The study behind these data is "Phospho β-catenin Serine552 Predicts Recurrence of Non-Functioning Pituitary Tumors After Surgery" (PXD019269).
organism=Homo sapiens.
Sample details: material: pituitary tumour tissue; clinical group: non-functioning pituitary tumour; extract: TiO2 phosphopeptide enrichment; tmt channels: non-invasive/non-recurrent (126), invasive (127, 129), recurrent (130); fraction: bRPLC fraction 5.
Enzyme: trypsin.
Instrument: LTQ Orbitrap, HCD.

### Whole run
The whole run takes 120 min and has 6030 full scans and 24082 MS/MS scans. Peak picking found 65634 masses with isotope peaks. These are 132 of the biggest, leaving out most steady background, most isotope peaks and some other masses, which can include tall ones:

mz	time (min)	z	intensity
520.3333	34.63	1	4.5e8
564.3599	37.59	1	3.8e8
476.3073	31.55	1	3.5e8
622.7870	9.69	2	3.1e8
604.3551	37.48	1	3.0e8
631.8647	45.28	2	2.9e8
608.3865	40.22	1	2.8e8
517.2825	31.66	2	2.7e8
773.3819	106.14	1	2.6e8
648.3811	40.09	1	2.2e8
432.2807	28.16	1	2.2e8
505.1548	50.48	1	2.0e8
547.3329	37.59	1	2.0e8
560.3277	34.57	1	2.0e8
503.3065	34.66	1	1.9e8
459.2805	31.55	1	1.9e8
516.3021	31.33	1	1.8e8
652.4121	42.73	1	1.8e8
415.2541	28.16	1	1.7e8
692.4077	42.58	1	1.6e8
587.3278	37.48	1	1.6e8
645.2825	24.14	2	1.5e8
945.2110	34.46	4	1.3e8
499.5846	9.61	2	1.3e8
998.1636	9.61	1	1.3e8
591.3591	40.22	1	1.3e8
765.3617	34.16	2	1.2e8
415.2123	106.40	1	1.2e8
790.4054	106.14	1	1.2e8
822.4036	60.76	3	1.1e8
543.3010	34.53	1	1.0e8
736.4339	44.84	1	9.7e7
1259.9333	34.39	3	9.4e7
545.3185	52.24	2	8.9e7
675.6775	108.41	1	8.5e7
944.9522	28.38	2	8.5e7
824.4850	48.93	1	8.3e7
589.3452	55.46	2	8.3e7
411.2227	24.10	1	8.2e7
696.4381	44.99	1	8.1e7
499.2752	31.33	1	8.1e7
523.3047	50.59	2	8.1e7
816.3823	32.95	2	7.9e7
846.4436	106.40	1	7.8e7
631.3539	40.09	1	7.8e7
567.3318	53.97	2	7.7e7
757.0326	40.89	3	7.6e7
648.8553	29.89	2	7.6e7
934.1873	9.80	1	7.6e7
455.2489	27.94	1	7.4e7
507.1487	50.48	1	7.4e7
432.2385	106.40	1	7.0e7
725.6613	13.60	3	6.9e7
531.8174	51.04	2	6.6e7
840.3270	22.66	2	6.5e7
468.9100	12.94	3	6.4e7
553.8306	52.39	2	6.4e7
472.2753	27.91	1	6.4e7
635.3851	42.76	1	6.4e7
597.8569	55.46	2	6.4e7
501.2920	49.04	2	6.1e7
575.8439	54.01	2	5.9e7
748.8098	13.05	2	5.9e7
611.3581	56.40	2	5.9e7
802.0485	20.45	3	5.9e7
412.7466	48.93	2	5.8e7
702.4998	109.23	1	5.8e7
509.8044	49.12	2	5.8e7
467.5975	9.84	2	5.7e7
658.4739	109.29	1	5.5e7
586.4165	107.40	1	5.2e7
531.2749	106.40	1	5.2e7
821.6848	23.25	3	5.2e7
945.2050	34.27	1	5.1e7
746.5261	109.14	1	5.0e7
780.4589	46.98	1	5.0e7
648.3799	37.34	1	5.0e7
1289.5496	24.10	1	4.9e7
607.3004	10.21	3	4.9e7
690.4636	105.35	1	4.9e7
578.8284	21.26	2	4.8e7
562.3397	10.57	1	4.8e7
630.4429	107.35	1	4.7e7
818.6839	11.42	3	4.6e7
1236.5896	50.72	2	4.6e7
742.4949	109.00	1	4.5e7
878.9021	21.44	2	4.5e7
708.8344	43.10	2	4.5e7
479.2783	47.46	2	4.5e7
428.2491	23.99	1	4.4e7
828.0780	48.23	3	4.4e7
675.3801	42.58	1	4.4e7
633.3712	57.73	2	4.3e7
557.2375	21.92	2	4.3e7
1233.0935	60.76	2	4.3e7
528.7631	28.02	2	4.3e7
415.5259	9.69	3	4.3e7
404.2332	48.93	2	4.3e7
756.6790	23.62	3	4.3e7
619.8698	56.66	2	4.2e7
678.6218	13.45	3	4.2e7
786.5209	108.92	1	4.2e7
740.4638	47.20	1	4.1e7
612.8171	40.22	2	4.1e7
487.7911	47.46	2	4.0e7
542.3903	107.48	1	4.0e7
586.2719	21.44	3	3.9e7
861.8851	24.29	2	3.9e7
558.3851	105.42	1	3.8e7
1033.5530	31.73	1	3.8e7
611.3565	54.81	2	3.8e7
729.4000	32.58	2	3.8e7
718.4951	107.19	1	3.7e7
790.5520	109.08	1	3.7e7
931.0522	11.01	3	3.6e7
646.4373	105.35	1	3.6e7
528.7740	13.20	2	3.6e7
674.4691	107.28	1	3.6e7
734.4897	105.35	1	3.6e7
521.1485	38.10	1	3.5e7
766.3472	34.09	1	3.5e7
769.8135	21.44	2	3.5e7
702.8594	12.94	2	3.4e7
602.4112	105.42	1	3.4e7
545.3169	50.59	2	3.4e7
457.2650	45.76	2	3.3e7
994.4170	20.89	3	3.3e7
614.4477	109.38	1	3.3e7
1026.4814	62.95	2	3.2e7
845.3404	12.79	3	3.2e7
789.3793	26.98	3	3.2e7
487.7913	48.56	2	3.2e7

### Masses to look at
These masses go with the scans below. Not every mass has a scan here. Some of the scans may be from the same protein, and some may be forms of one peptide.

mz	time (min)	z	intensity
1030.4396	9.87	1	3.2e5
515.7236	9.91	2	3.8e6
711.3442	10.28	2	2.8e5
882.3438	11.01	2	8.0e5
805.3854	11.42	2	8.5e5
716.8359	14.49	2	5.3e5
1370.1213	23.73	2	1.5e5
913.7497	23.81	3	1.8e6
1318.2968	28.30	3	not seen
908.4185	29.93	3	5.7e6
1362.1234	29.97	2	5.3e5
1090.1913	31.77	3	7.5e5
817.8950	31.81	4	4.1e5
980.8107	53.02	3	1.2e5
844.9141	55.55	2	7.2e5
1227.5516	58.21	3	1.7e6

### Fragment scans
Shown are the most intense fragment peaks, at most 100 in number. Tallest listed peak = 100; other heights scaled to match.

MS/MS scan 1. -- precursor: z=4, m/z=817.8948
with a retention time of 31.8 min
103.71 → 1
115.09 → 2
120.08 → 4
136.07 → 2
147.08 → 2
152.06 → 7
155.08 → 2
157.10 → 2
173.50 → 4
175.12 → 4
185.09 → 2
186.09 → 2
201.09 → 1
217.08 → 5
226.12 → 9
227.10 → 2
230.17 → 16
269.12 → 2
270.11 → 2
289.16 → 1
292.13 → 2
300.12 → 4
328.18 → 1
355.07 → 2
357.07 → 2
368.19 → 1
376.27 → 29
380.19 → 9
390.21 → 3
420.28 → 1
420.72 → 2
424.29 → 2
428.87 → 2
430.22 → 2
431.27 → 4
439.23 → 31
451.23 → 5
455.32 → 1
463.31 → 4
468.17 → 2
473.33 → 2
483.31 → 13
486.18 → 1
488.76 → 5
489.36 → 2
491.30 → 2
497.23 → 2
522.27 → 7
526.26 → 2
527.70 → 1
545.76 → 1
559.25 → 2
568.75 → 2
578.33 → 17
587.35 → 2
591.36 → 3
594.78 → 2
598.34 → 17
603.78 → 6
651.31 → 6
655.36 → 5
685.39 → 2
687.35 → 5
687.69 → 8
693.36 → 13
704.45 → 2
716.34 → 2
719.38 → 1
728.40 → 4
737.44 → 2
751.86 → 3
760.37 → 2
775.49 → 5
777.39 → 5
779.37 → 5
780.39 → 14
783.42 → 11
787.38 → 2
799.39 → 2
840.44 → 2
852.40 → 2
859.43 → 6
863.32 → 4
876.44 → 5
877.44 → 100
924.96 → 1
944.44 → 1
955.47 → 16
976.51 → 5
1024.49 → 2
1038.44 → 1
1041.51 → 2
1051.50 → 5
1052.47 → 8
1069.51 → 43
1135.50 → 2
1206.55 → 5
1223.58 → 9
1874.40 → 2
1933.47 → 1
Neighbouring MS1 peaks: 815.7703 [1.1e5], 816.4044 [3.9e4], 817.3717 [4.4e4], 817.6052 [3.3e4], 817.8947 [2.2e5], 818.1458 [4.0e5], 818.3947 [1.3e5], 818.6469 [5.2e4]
Identified fragments: 155.08 is internal-PG, 157.10 is internal-PS-CO, 185.09 is internal-PS, 186.09 is internal-GQ, 201.09 is internal-AE, 217.08 is internal-TD, 226.12 is internal-PQ, 230.17 is whole tag, 269.12 is internal-NPG, 300.12 is internal-PSD, 368.19 is internal-PQAA, 376.27 is y1, 380.19 is internal-PGPQ, 430.22 is y6-H2O++, 439.23 is y6++, 451.23 is internal-PGPQA, 455.32 is a3, 483.31 is b3, 488.76 is y7++, 491.30 is y2, 497.23 is internal-PVDGQ, 522.27 is internal-PGPQAA, 578.33 is y3, 598.34 is b4, 655.36 is b5, 693.36 is y4, 780.39 is y5, 783.42 is b6, 840.44 is b7, 859.43 is y6-H2O, 877.44 is y6, 955.47 is b8, 976.51 is y7, 1041.51 is a9, 1051.50 is b9-H2O, 1069.51 is b9, 1206.55 is b11-NH3, 1223.58 is b11
Sequence: (tmt)-GPVDGQGDNPGPQAAEQGTDTAVPSDSDK(tmt)
Chance of being right: 0.99
Protein: Heat shock 70 kDa protein 4 (HSPA4, P34932)

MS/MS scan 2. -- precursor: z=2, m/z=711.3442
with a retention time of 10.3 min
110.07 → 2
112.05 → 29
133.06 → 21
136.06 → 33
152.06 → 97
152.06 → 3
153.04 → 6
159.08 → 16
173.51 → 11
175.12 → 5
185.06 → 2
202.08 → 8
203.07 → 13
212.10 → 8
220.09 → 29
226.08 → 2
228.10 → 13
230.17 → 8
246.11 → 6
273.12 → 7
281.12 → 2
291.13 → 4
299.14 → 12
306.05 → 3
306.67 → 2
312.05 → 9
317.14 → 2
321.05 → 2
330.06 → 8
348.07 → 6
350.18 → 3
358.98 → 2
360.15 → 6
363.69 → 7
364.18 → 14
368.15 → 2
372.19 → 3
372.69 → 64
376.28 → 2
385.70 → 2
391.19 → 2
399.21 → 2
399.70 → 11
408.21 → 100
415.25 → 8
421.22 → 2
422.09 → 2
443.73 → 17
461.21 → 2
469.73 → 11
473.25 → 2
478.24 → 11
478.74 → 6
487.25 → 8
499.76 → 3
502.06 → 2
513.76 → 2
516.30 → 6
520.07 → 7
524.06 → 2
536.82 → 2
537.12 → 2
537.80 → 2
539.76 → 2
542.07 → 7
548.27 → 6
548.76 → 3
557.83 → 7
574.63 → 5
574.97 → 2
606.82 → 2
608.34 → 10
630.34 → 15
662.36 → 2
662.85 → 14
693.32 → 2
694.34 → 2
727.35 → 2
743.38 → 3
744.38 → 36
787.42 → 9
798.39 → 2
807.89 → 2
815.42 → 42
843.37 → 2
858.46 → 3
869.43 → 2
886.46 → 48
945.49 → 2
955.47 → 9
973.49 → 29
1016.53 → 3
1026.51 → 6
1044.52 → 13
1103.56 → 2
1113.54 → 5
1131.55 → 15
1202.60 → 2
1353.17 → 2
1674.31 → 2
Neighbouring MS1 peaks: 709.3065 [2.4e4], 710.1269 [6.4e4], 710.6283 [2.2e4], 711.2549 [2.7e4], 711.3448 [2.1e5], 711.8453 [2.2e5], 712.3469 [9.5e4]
Identified fragments: 133.06 is y1, 202.08 is y2-H2O, 203.07 is y2-NH3, 220.09 is y2, 228.10 is internal-SAS-H2O, 230.17 is whole tag, 246.11 is internal-SAS, 273.12 is y3-H2O, 291.13 is y3, 317.14 is internal-ASAS, 360.15 is y4-H2O, 415.25 is b2, 516.30 is b3, 630.34 is b4, 727.35 is b5-NH3, 744.38 is b5, 787.42 is a6, 798.39 is b6-NH3, 815.42 is b6, 858.46 is a7, 869.43 is b7-NH3, 886.46 is b7, 945.49 is a8, 955.47 is b8-H2O, 973.49 is b8, 1016.53 is a9, 1026.51 is b9-H2O, 1044.52 is b9, 1103.56 is a10, 1113.54 is b10-H2O, 1131.55 is b10, 1202.60 is b11
Sequence: (tmt)-GQTNNAASASASN
Chance of being right: 0.99
Protein: Glycogen synthase kinase-3 beta (GSK3B, P49841)

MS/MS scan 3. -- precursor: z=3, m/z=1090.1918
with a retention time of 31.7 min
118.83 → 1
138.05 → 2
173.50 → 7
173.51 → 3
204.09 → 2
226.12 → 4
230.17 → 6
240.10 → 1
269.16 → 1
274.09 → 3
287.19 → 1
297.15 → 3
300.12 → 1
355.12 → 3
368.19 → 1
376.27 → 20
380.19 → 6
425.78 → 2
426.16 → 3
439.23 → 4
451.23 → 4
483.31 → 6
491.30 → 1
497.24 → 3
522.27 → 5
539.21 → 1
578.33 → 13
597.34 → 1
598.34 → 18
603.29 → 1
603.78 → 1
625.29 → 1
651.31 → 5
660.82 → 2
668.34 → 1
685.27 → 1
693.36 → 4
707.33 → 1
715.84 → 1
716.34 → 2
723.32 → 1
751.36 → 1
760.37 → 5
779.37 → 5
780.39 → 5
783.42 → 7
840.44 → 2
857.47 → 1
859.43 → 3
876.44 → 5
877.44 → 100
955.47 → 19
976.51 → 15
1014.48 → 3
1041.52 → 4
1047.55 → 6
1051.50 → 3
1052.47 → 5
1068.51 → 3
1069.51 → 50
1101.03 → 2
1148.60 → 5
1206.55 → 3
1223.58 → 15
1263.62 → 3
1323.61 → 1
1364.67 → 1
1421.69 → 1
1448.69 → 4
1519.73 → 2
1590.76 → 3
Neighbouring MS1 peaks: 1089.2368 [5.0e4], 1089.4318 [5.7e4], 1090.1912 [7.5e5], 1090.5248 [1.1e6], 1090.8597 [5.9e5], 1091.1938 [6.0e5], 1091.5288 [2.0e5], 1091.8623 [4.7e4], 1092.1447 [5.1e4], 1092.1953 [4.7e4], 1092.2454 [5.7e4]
The same neutral mass as scan 1, in a different charge state and at about the same time. The peaks in common include scan 1's y1, y2, y3, y4, y5, y6, y6++ and y7.
Identified fragments: 226.12 is internal-PQ, 230.17 is whole tag, 287.19 is b1, 297.15 is internal-PQA, 300.12 is internal-PSD, 368.19 is internal-PQAA, 376.27 is y1, 380.19 is internal-PGPQ, 439.23 is y6++, 451.23 is internal-PGPQA, 483.31 is b3, 491.30 is y2, 497.24 is internal-PVDGQ, 522.27 is internal-PGPQAA, 578.33 is y3, 598.34 is b4, 625.29 is internal-PQAAEQ, 693.36 is y4, 780.39 is y5, 783.42 is b6, 840.44 is b7, 859.43 is y6-H2O, 877.44 is y6, 955.47 is b8, 976.51 is y7, 1014.48 is y18-H2O++, 1041.52 is a9, 1047.55 is y8, 1051.50 is b9-H2O, 1052.47 is b9-NH3, 1069.51 is b9, 1148.60 is y9, 1206.55 is b11-NH3, 1223.58 is b11, 1263.62 is y10, 1364.67 is y11, 1421.69 is y12, 1448.69 is b13, 1519.73 is b14, 1590.76 is b15
Sequence: (tmt)-GPVDGQGDNPGPQAAEQGTDTAVPSDSDK(tmt)
Chance of being right: 0.99
Protein: Heat shock 70 kDa protein 4 (HSPA4, P34932)

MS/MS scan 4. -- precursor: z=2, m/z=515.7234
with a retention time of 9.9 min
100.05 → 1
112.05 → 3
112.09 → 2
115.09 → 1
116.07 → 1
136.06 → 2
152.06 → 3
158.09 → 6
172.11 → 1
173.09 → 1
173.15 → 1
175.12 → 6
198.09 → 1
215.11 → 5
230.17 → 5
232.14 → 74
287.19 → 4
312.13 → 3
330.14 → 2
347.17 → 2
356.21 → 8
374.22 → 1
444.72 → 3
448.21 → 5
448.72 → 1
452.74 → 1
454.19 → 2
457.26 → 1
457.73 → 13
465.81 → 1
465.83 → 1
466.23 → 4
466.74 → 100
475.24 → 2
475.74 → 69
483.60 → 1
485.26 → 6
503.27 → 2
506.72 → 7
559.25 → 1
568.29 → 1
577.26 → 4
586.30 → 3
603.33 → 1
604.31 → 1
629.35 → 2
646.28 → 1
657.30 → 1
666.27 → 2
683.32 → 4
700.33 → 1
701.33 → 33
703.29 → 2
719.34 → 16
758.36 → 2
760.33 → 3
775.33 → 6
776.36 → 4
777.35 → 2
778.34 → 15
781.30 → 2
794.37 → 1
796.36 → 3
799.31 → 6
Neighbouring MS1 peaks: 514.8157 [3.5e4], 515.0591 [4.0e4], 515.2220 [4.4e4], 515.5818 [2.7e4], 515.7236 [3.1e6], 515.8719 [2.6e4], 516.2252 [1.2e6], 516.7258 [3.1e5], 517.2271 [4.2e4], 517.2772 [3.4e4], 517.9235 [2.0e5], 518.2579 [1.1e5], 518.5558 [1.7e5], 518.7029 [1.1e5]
Identified fragments: 112.09 is immonium R-NH3, 158.09 is y1-NH3, 175.12 is y1, 215.11 is y2-NH3, 230.17 is whole tag, 232.14 is y2, 287.19 is b1, 330.14 is y3-NH3, 347.17 is y3, 356.21 is b2-H3PO4, 448.21 is y4, 454.19 is b2, 466.74 is parent-H3PO4++, 485.26 is b3-H3PO4, 506.72 is parent-H2O++, 559.25 is y5-H2O, 577.26 is y5, 586.30 is b4-H3PO4, 646.28 is y6-H3PO4, 666.27 is b4-H2O, 701.33 is b5-H3PO4, 758.36 is b6-H3PO4, 781.30 is b5-H2O, 799.31 is b5
Sequence: (tmt)-GS(ph)ETDGR
Chance of being right: 0.98
Protein: Immunoglobulin superfamily member 1 (IGSF1, Q8N6C5)

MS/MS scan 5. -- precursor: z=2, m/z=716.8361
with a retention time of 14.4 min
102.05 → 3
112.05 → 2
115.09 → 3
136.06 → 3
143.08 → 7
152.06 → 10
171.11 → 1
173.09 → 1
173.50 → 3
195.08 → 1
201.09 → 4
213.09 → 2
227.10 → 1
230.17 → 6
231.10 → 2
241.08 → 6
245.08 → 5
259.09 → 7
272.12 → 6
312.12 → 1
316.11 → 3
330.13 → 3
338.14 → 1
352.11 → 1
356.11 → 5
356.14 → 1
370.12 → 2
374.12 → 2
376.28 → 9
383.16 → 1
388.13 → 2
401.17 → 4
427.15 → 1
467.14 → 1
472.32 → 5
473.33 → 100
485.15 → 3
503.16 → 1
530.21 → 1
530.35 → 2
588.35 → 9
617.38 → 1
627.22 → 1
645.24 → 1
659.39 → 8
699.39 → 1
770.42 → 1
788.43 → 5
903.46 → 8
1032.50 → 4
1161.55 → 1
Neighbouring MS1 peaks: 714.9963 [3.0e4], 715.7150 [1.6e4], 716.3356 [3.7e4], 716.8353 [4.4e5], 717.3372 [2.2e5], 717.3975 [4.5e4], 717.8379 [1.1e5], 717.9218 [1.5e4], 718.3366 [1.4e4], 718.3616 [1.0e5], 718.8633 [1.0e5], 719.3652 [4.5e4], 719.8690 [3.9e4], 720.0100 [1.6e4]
Identified fragments: 102.05 is immonium E, 115.09 is a2, 143.08 is b2, 173.09 is internal-AE-CO, 201.09 is internal-AE, 213.09 is internal-DP, 230.17 is whole tag, 231.10 is internal-EE-CO, 241.08 is internal-EE-H2O, 245.08 is internal-ED, 259.09 is internal-EE, 272.12 is b3, 312.12 is internal-AEE-H2O, 316.11 is internal-DEA, 330.13 is internal-AEE, 356.11 is internal-EED-H2O, 370.12 is internal-EEE-H2O, 374.12 is internal-EED, 376.28 is y1, 383.16 is b4-H2O, 388.13 is internal-EEE, 401.17 is b4, 473.33 is y2, 503.16 is internal-EEED, 530.21 is b5, 588.35 is y3, 627.22 is b6-H2O, 645.24 is b6, 659.39 is y4, 770.42 is y5-H2O, 788.43 is y5, 903.46 is y6, 1032.50 is y7, 1161.55 is y8
Sequence: AAEEEDEADPK(tmt)
Chance of being right: 0.99
Protein: Parathymosin (PTMS, P20962)

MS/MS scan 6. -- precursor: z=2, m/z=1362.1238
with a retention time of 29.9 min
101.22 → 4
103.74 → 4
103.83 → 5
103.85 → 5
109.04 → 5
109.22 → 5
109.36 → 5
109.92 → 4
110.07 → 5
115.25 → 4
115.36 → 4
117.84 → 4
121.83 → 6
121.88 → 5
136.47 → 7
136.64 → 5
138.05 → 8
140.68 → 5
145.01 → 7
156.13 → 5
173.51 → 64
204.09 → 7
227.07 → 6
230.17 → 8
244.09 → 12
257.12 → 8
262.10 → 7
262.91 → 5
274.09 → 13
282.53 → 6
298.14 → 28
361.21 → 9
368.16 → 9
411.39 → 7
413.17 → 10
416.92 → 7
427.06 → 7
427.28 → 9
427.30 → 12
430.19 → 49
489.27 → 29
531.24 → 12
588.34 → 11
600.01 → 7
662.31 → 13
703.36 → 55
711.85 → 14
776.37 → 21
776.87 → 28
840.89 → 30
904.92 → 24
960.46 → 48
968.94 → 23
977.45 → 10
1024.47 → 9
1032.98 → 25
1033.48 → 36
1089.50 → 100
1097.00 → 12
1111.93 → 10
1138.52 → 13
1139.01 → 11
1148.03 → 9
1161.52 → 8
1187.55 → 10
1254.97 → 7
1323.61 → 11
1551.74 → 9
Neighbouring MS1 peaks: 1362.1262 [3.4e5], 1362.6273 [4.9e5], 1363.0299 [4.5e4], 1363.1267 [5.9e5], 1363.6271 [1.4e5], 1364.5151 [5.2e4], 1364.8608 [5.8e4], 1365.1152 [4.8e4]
Identified fragments: 110.07 is immonium H, 230.17 is whole tag, 244.09 is y2-H2O, 257.12 is internal-QQ, 262.10 is y2, 298.14 is internal-PAE, 361.21 is b1, 413.17 is y4-NH3, 430.19 is y4, 489.27 is b2, 531.24 is y5, 588.34 is b3, 703.36 is b4, 711.85 is b10++, 776.37 is b11++, 776.87 is b11++ isotope, 840.89 is b12++, 904.92 is b13++, 960.46 is b6, 968.94 is b14++, 1024.47 is b15-NH3++, 1032.98 is b15++, 1033.48 is b15++ isotope, 1089.50 is b7, 1097.00 is b16++, 1138.52 is b17-H2O++, 1139.01 is b17-NH3++, 1187.55 is b18-NH3++, 1323.61 is b9, 1551.74 is b11
Sequence: (tmt)-MQVDQEEPHVEEQQQQTPAEN
Chance of being right: 0.99
Protein: Heat shock 70 kDa protein 4 (HSPA4, P34932)

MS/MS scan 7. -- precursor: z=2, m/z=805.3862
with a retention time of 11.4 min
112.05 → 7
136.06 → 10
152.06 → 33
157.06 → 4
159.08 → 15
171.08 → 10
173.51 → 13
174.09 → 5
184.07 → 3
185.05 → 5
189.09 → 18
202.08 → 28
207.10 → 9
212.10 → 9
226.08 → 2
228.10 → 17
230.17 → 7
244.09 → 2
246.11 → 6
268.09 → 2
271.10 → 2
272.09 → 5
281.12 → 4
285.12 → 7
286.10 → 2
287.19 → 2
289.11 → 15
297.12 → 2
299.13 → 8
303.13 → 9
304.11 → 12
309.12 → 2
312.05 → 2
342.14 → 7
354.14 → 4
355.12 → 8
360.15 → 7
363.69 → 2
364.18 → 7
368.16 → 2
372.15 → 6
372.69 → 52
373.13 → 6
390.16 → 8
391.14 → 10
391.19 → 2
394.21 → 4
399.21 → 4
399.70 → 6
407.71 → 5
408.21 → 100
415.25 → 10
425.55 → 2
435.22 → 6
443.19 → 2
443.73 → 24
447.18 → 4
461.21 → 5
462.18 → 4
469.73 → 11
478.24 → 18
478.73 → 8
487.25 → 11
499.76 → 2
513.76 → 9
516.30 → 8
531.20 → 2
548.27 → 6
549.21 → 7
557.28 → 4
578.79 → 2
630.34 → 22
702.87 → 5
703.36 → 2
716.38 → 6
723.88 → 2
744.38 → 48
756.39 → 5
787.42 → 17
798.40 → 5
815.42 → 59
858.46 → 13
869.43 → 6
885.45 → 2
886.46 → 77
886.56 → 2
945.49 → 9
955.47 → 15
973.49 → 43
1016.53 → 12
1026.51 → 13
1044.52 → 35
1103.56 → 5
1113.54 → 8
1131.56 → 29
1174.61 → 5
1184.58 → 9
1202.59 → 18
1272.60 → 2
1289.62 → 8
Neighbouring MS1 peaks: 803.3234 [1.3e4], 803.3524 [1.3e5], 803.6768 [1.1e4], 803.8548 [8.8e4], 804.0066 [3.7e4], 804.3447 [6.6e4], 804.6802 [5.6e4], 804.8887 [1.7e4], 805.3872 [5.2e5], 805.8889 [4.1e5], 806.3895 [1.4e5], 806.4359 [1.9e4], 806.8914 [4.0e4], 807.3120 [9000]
Compared with scan 2, this peptide measures about 188.08 Da heavier. Shared peaks include that scan's b4, b5, b6, b7, b8, b9, b10 and b11.
Identified fragments: 159.08 is internal-AS, 174.09 is internal-SN-CO, 184.07 is internal-SN-H2O, 189.09 is y2-H2O, 202.08 is internal-SN, 207.10 is y2, 228.10 is internal-SAS-H2O, 230.17 is whole tag, 246.11 is internal-SAS, 271.10 is internal-SNS-H2O, 287.19 is b1, 289.11 is internal-SNS, 303.13 is y3-H2O, 304.11 is y3-NH3, 360.15 is internal-SASN, 390.16 is y4-H2O, 391.14 is y4-NH3, 415.25 is b2, 462.18 is y5-NH3, 516.30 is b3, 549.21 is y6-NH3, 630.34 is b4, 716.38 is a5, 744.38 is b5, 787.42 is a6, 798.40 is b6-NH3, 815.42 is b6, 858.46 is a7, 869.43 is b7-NH3, 886.46 is b7, 945.49 is a8, 955.47 is b8-H2O, 973.49 is b8, 1016.53 is a9, 1026.51 is b9-H2O, 1044.52 is b9, 1103.56 is a10, 1113.54 is b10-H2O, 1131.56 is b10, 1174.61 is a11, 1184.58 is b11-H2O, 1202.59 is b11, 1272.60 is b12-NH3, 1289.62 is b12
Sequence: (tmt)-GQTNNAASASASNST
Chance of being right: 0.99
Protein: Glycogen synthase kinase-3 beta (GSK3B, P49841)

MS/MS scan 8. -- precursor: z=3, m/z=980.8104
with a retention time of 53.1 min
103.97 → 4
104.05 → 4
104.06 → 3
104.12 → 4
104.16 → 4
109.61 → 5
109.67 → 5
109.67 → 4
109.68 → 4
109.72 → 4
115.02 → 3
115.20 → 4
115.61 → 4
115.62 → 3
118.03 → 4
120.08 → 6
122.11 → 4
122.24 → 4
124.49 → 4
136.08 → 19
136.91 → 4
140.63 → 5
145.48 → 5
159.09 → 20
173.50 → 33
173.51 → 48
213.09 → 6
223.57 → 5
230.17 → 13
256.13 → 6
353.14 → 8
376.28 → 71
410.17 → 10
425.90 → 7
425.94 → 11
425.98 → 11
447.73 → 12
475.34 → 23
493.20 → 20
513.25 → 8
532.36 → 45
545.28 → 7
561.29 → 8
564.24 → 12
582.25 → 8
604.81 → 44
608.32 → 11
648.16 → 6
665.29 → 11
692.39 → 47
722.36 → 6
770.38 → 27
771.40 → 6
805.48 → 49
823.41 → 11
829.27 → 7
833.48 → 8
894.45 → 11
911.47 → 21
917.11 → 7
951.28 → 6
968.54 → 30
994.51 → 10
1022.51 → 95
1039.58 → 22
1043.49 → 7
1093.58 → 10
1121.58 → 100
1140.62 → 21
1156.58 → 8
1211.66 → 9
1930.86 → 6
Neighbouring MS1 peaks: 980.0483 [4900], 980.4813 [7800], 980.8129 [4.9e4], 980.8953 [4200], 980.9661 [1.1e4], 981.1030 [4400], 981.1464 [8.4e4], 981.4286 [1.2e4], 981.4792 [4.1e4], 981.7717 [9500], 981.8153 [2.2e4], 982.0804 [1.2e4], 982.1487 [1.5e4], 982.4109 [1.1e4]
Identified fragments: 136.08 is immonium Y, 213.09 is internal-PD, 230.17 is whole tag, 376.28 is y1, 475.34 is y2, 493.20 is internal-YNTN, 532.36 is y3, 608.32 is b3, 692.39 is y4, 805.48 is y5, 823.41 is b5, 894.45 is b6, 968.54 is y6, 994.51 is a7, 1022.51 is b7, 1039.58 is y7, 1093.58 is a8, 1121.58 is b8, 1140.62 is y8, 1211.66 is y9
Sequence: (tmt)-TYNTNAQVPDS(ph)AGTATAYLC(cam)GVK(tmt)
Chance of being right: 0.85
Could also be: (tmt)-TYNTNAQVPDSAGT(ph)ATAYLC(cam)GVK(tmt), 0.15
The site of the modification is ambiguous.
Protein: Alkaline phosphatase, tissue-nonspecific isozyme (ALPL, P05186)

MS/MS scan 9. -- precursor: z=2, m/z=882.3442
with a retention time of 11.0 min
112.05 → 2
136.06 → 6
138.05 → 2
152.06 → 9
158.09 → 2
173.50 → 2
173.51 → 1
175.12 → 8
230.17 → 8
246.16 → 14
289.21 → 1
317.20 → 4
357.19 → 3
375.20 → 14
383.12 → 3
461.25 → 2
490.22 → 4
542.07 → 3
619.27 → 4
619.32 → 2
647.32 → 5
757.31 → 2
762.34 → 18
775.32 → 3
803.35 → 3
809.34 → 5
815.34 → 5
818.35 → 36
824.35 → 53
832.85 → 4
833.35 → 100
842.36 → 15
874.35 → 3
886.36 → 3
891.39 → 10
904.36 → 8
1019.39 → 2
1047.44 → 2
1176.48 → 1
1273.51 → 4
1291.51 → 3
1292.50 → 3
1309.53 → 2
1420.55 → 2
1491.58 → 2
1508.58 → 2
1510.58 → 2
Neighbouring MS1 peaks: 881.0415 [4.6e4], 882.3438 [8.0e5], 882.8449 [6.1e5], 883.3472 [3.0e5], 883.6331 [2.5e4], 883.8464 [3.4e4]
Identified fragments: 158.09 is y1-NH3, 175.12 is y1, 230.17 is whole tag, 246.16 is y2, 289.21 is a1, 317.20 is b1, 357.19 is y3-H2O, 375.20 is y3, 461.25 is b3, 490.22 is y4, 619.27 is y5, 619.32 is a5, 647.32 is b5, 762.34 is b6, 775.32 is y7-H3PO4, 833.35 is parent-H3PO4++, 891.39 is b7, 904.36 is y8-H3PO4, 1019.39 is y9-H3PO4, 1047.44 is b9-H3PO4, 1176.48 is b10-H3PO4, 1291.51 is b11-H3PO4, 1420.55 is b12-H3PO4, 1491.58 is b13-H3PO4
Sequence: (tmt)-SGSGEDESS(ph)EDEAR
Chance of being right: 0.50
Could also be: (tmt)-SGSGEDES(ph)SEDEAR, 0.45
The site of the modification is ambiguous.
Protein: RNA polymerase II-associated factor 1 homolog (PAF1, Q8N7H5)

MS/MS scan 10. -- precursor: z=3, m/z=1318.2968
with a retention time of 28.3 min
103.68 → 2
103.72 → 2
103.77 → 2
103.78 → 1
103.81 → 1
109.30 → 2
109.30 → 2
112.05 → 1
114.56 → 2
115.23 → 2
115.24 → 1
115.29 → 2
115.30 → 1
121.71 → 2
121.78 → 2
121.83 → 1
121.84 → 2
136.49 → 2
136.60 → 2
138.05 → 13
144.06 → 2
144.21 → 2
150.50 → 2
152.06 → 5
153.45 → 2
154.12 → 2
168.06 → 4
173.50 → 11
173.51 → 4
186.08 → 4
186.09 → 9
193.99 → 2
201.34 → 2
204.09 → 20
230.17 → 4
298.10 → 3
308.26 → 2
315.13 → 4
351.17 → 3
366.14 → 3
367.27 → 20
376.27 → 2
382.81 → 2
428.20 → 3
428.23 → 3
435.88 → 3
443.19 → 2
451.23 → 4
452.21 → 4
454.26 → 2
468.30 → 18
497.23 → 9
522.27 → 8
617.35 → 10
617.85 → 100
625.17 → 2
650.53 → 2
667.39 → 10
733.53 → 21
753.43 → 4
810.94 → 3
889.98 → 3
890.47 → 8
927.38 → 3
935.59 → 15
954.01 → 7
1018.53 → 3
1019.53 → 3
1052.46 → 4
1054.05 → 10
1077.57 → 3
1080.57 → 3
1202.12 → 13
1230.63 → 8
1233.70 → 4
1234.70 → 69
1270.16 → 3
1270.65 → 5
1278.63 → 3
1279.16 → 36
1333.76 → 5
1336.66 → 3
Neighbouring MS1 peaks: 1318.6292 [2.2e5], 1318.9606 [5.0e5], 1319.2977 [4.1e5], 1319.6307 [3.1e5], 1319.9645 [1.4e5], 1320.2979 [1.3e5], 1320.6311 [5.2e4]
Identified fragments: 186.09 is b2, 230.17 is whole tag, 298.10 is b3-NH3, 315.13 is b3, 367.27 is y2++, 376.27 is y1, 443.19 is b4, 451.23 is internal-PGPQA, 468.30 is y4++, 497.23 is internal-PVDGQ, 522.27 is internal-PGPQAA, 617.85 is y7++, 667.39 is y8++, 733.53 is y2, 753.43 is y10++, 810.94 is y11++, 889.98 is y13++, 935.59 is y4, 954.01 is y14++, 1018.53 is y15++, 1054.05 is y16++, 1202.12 is y19++, 1230.63 is y20++, 1234.70 is y7, 1270.16 is y21-H2O++, 1270.65 is y21-NH3++, 1279.16 is y21++, 1333.76 is y8
Sequence: NAEQNGPVDGQGDNPGPQAAEQGTDTAVPSDSDK(tmt)K(tmt)
Chance of being right: 0.99
Protein: Heat shock 70 kDa protein 4 (HSPA4, P34932)

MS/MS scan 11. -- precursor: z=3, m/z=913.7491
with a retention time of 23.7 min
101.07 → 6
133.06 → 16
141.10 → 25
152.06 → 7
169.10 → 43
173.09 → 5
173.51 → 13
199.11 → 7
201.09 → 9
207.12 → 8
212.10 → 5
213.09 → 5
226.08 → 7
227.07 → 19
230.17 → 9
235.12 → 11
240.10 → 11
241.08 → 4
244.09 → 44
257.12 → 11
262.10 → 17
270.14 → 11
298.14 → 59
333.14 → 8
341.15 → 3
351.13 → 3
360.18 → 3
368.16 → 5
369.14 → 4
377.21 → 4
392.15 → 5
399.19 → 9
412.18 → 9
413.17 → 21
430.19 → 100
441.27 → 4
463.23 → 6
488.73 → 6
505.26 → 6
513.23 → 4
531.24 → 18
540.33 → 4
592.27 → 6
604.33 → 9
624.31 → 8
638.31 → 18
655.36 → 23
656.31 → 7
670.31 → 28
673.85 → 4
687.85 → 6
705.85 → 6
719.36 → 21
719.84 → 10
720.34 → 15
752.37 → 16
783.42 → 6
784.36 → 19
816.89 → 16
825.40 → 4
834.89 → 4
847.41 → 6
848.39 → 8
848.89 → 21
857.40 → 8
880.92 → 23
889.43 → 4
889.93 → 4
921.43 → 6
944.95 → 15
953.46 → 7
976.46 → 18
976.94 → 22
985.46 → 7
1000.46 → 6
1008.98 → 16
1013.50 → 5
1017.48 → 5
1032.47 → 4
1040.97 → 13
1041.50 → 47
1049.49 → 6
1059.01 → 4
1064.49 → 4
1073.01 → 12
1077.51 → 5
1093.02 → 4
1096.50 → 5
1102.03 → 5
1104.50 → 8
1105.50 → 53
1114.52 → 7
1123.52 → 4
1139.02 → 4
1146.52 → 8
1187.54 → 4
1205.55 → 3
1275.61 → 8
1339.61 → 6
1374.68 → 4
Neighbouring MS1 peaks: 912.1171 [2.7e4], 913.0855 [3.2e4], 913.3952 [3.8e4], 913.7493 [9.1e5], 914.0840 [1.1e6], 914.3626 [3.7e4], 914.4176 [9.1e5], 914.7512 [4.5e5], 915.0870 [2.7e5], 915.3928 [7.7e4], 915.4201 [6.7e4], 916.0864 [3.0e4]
Against scan 6, the neutral mass is about 15.99 Da heavier. Shared peaks include that scan's y2, y4 and y5. Moved by the same mass: that scan's b1 to 377.21, b2 to 505.26, b3 to 604.33, b4 to 719.36, b6 to 976.46.
Identified fragments: 101.07 is immonium Q, 133.06 is y1, 141.10 is internal-PA-CO, 169.10 is internal-PA, 173.09 is internal-AE-CO, 199.11 is internal-TP, 201.09 is internal-AE, 207.12 is internal-PH-CO, 230.17 is whole tag, 235.12 is internal-PH, 244.09 is y2-H2O, 257.12 is internal-QQ, 262.10 is y2, 270.14 is internal-TPA, 298.14 is internal-PAE, 333.14 is y3, 377.21 is b1, 399.19 is internal-TPAE, 412.18 is y4-H2O, 413.17 is y4-NH3, 430.19 is y4, 441.27 is b2-CH4SO, 463.23 is internal-EPHV, 505.26 is b2, 513.23 is y5-H2O, 531.24 is y5, 540.33 is b3-CH4SO, 592.27 is internal-PHVEE, 604.33 is b3, 655.36 is b4-CH4SO, 670.31 is b9++, 719.36 is b4, 719.84 is b10++, 720.34 is b10++ isotope, 783.42 is b5-CH4SO, 784.36 is b11++, 847.41 is b5, 848.89 is b12++, 976.46 is b6, 976.94 is b14++, 1032.47 is b15-NH3++, 1040.97 is b15++, 1041.50 is b7-CH4SO, 1077.51 is a7, 1096.50 is b16-NH3++, 1105.50 is b7, 1146.52 is b17-H2O++, 1275.61 is b9-CH4SO, 1339.61 is b9, 1374.68 is b10-CH4SO
Sequence: (tmt)-M(ox)QVDQEEPHVEEQQQQTPAEN
Chance of being right: 0.99
Protein: Heat shock 70 kDa protein 4 (HSPA4, P34932)

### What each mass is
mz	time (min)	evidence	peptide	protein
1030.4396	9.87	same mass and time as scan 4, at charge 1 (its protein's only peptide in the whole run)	(tmt)-GS(ph)ETDGR	IGSF1 (rests on one peptide)
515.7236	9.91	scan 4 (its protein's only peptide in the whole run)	(tmt)-GS(ph)ETDGR	IGSF1 (rests on one peptide)
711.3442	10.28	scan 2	(tmt)-GQTNNAASASASN	GSK3B
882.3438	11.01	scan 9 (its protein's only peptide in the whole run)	(tmt)-SGSGEDESS(ph)EDEAR (site uncertain)	PAF1 (rests on one peptide)
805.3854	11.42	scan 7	(tmt)-GQTNNAASASASNST	GSK3B
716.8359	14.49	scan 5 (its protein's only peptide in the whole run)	AAEEEDEADPK(tmt)	PTMS (rests on one peptide)
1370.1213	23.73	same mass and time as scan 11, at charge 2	(tmt)-M(ox)QVDQEEPHVEEQQQQTPAEN	HSPA4
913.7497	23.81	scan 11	(tmt)-M(ox)QVDQEEPHVEEQQQQTPAEN	HSPA4
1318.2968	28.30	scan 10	NAEQNGPVDGQGDNPGPQAAEQGTDTAVPSDSDK(tmt)K(tmt)	HSPA4
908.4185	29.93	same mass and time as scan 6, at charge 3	(tmt)-MQVDQEEPHVEEQQQQTPAEN	HSPA4
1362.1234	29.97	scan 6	(tmt)-MQVDQEEPHVEEQQQQTPAEN	HSPA4
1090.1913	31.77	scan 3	(tmt)-GPVDGQGDNPGPQAAEQGTDTAVPSDSDK(tmt)	HSPA4
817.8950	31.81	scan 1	(tmt)-GPVDGQGDNPGPQAAEQGTDTAVPSDSDK(tmt)	HSPA4
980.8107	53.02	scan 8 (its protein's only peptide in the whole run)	(tmt)-TYNTNAQVPDS(ph)AGTATAYLC(cam)GVK(tmt) (site uncertain)	ALPL (rests on one peptide)
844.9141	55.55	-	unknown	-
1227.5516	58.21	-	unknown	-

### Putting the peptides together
- Scans 1, 3, 6, 10 and 11: 3 peptides of Heat shock 70 kDa protein 4 (HSPA4, P34932). These scans cover residues 522-542 and 799-833 of its 840 residues.
- Scans 2 and 7: 2 peptides of Glycogen synthase kinase-3 beta (GSK3B, P49841). These scans cover residues 406-420 of its 420 residues.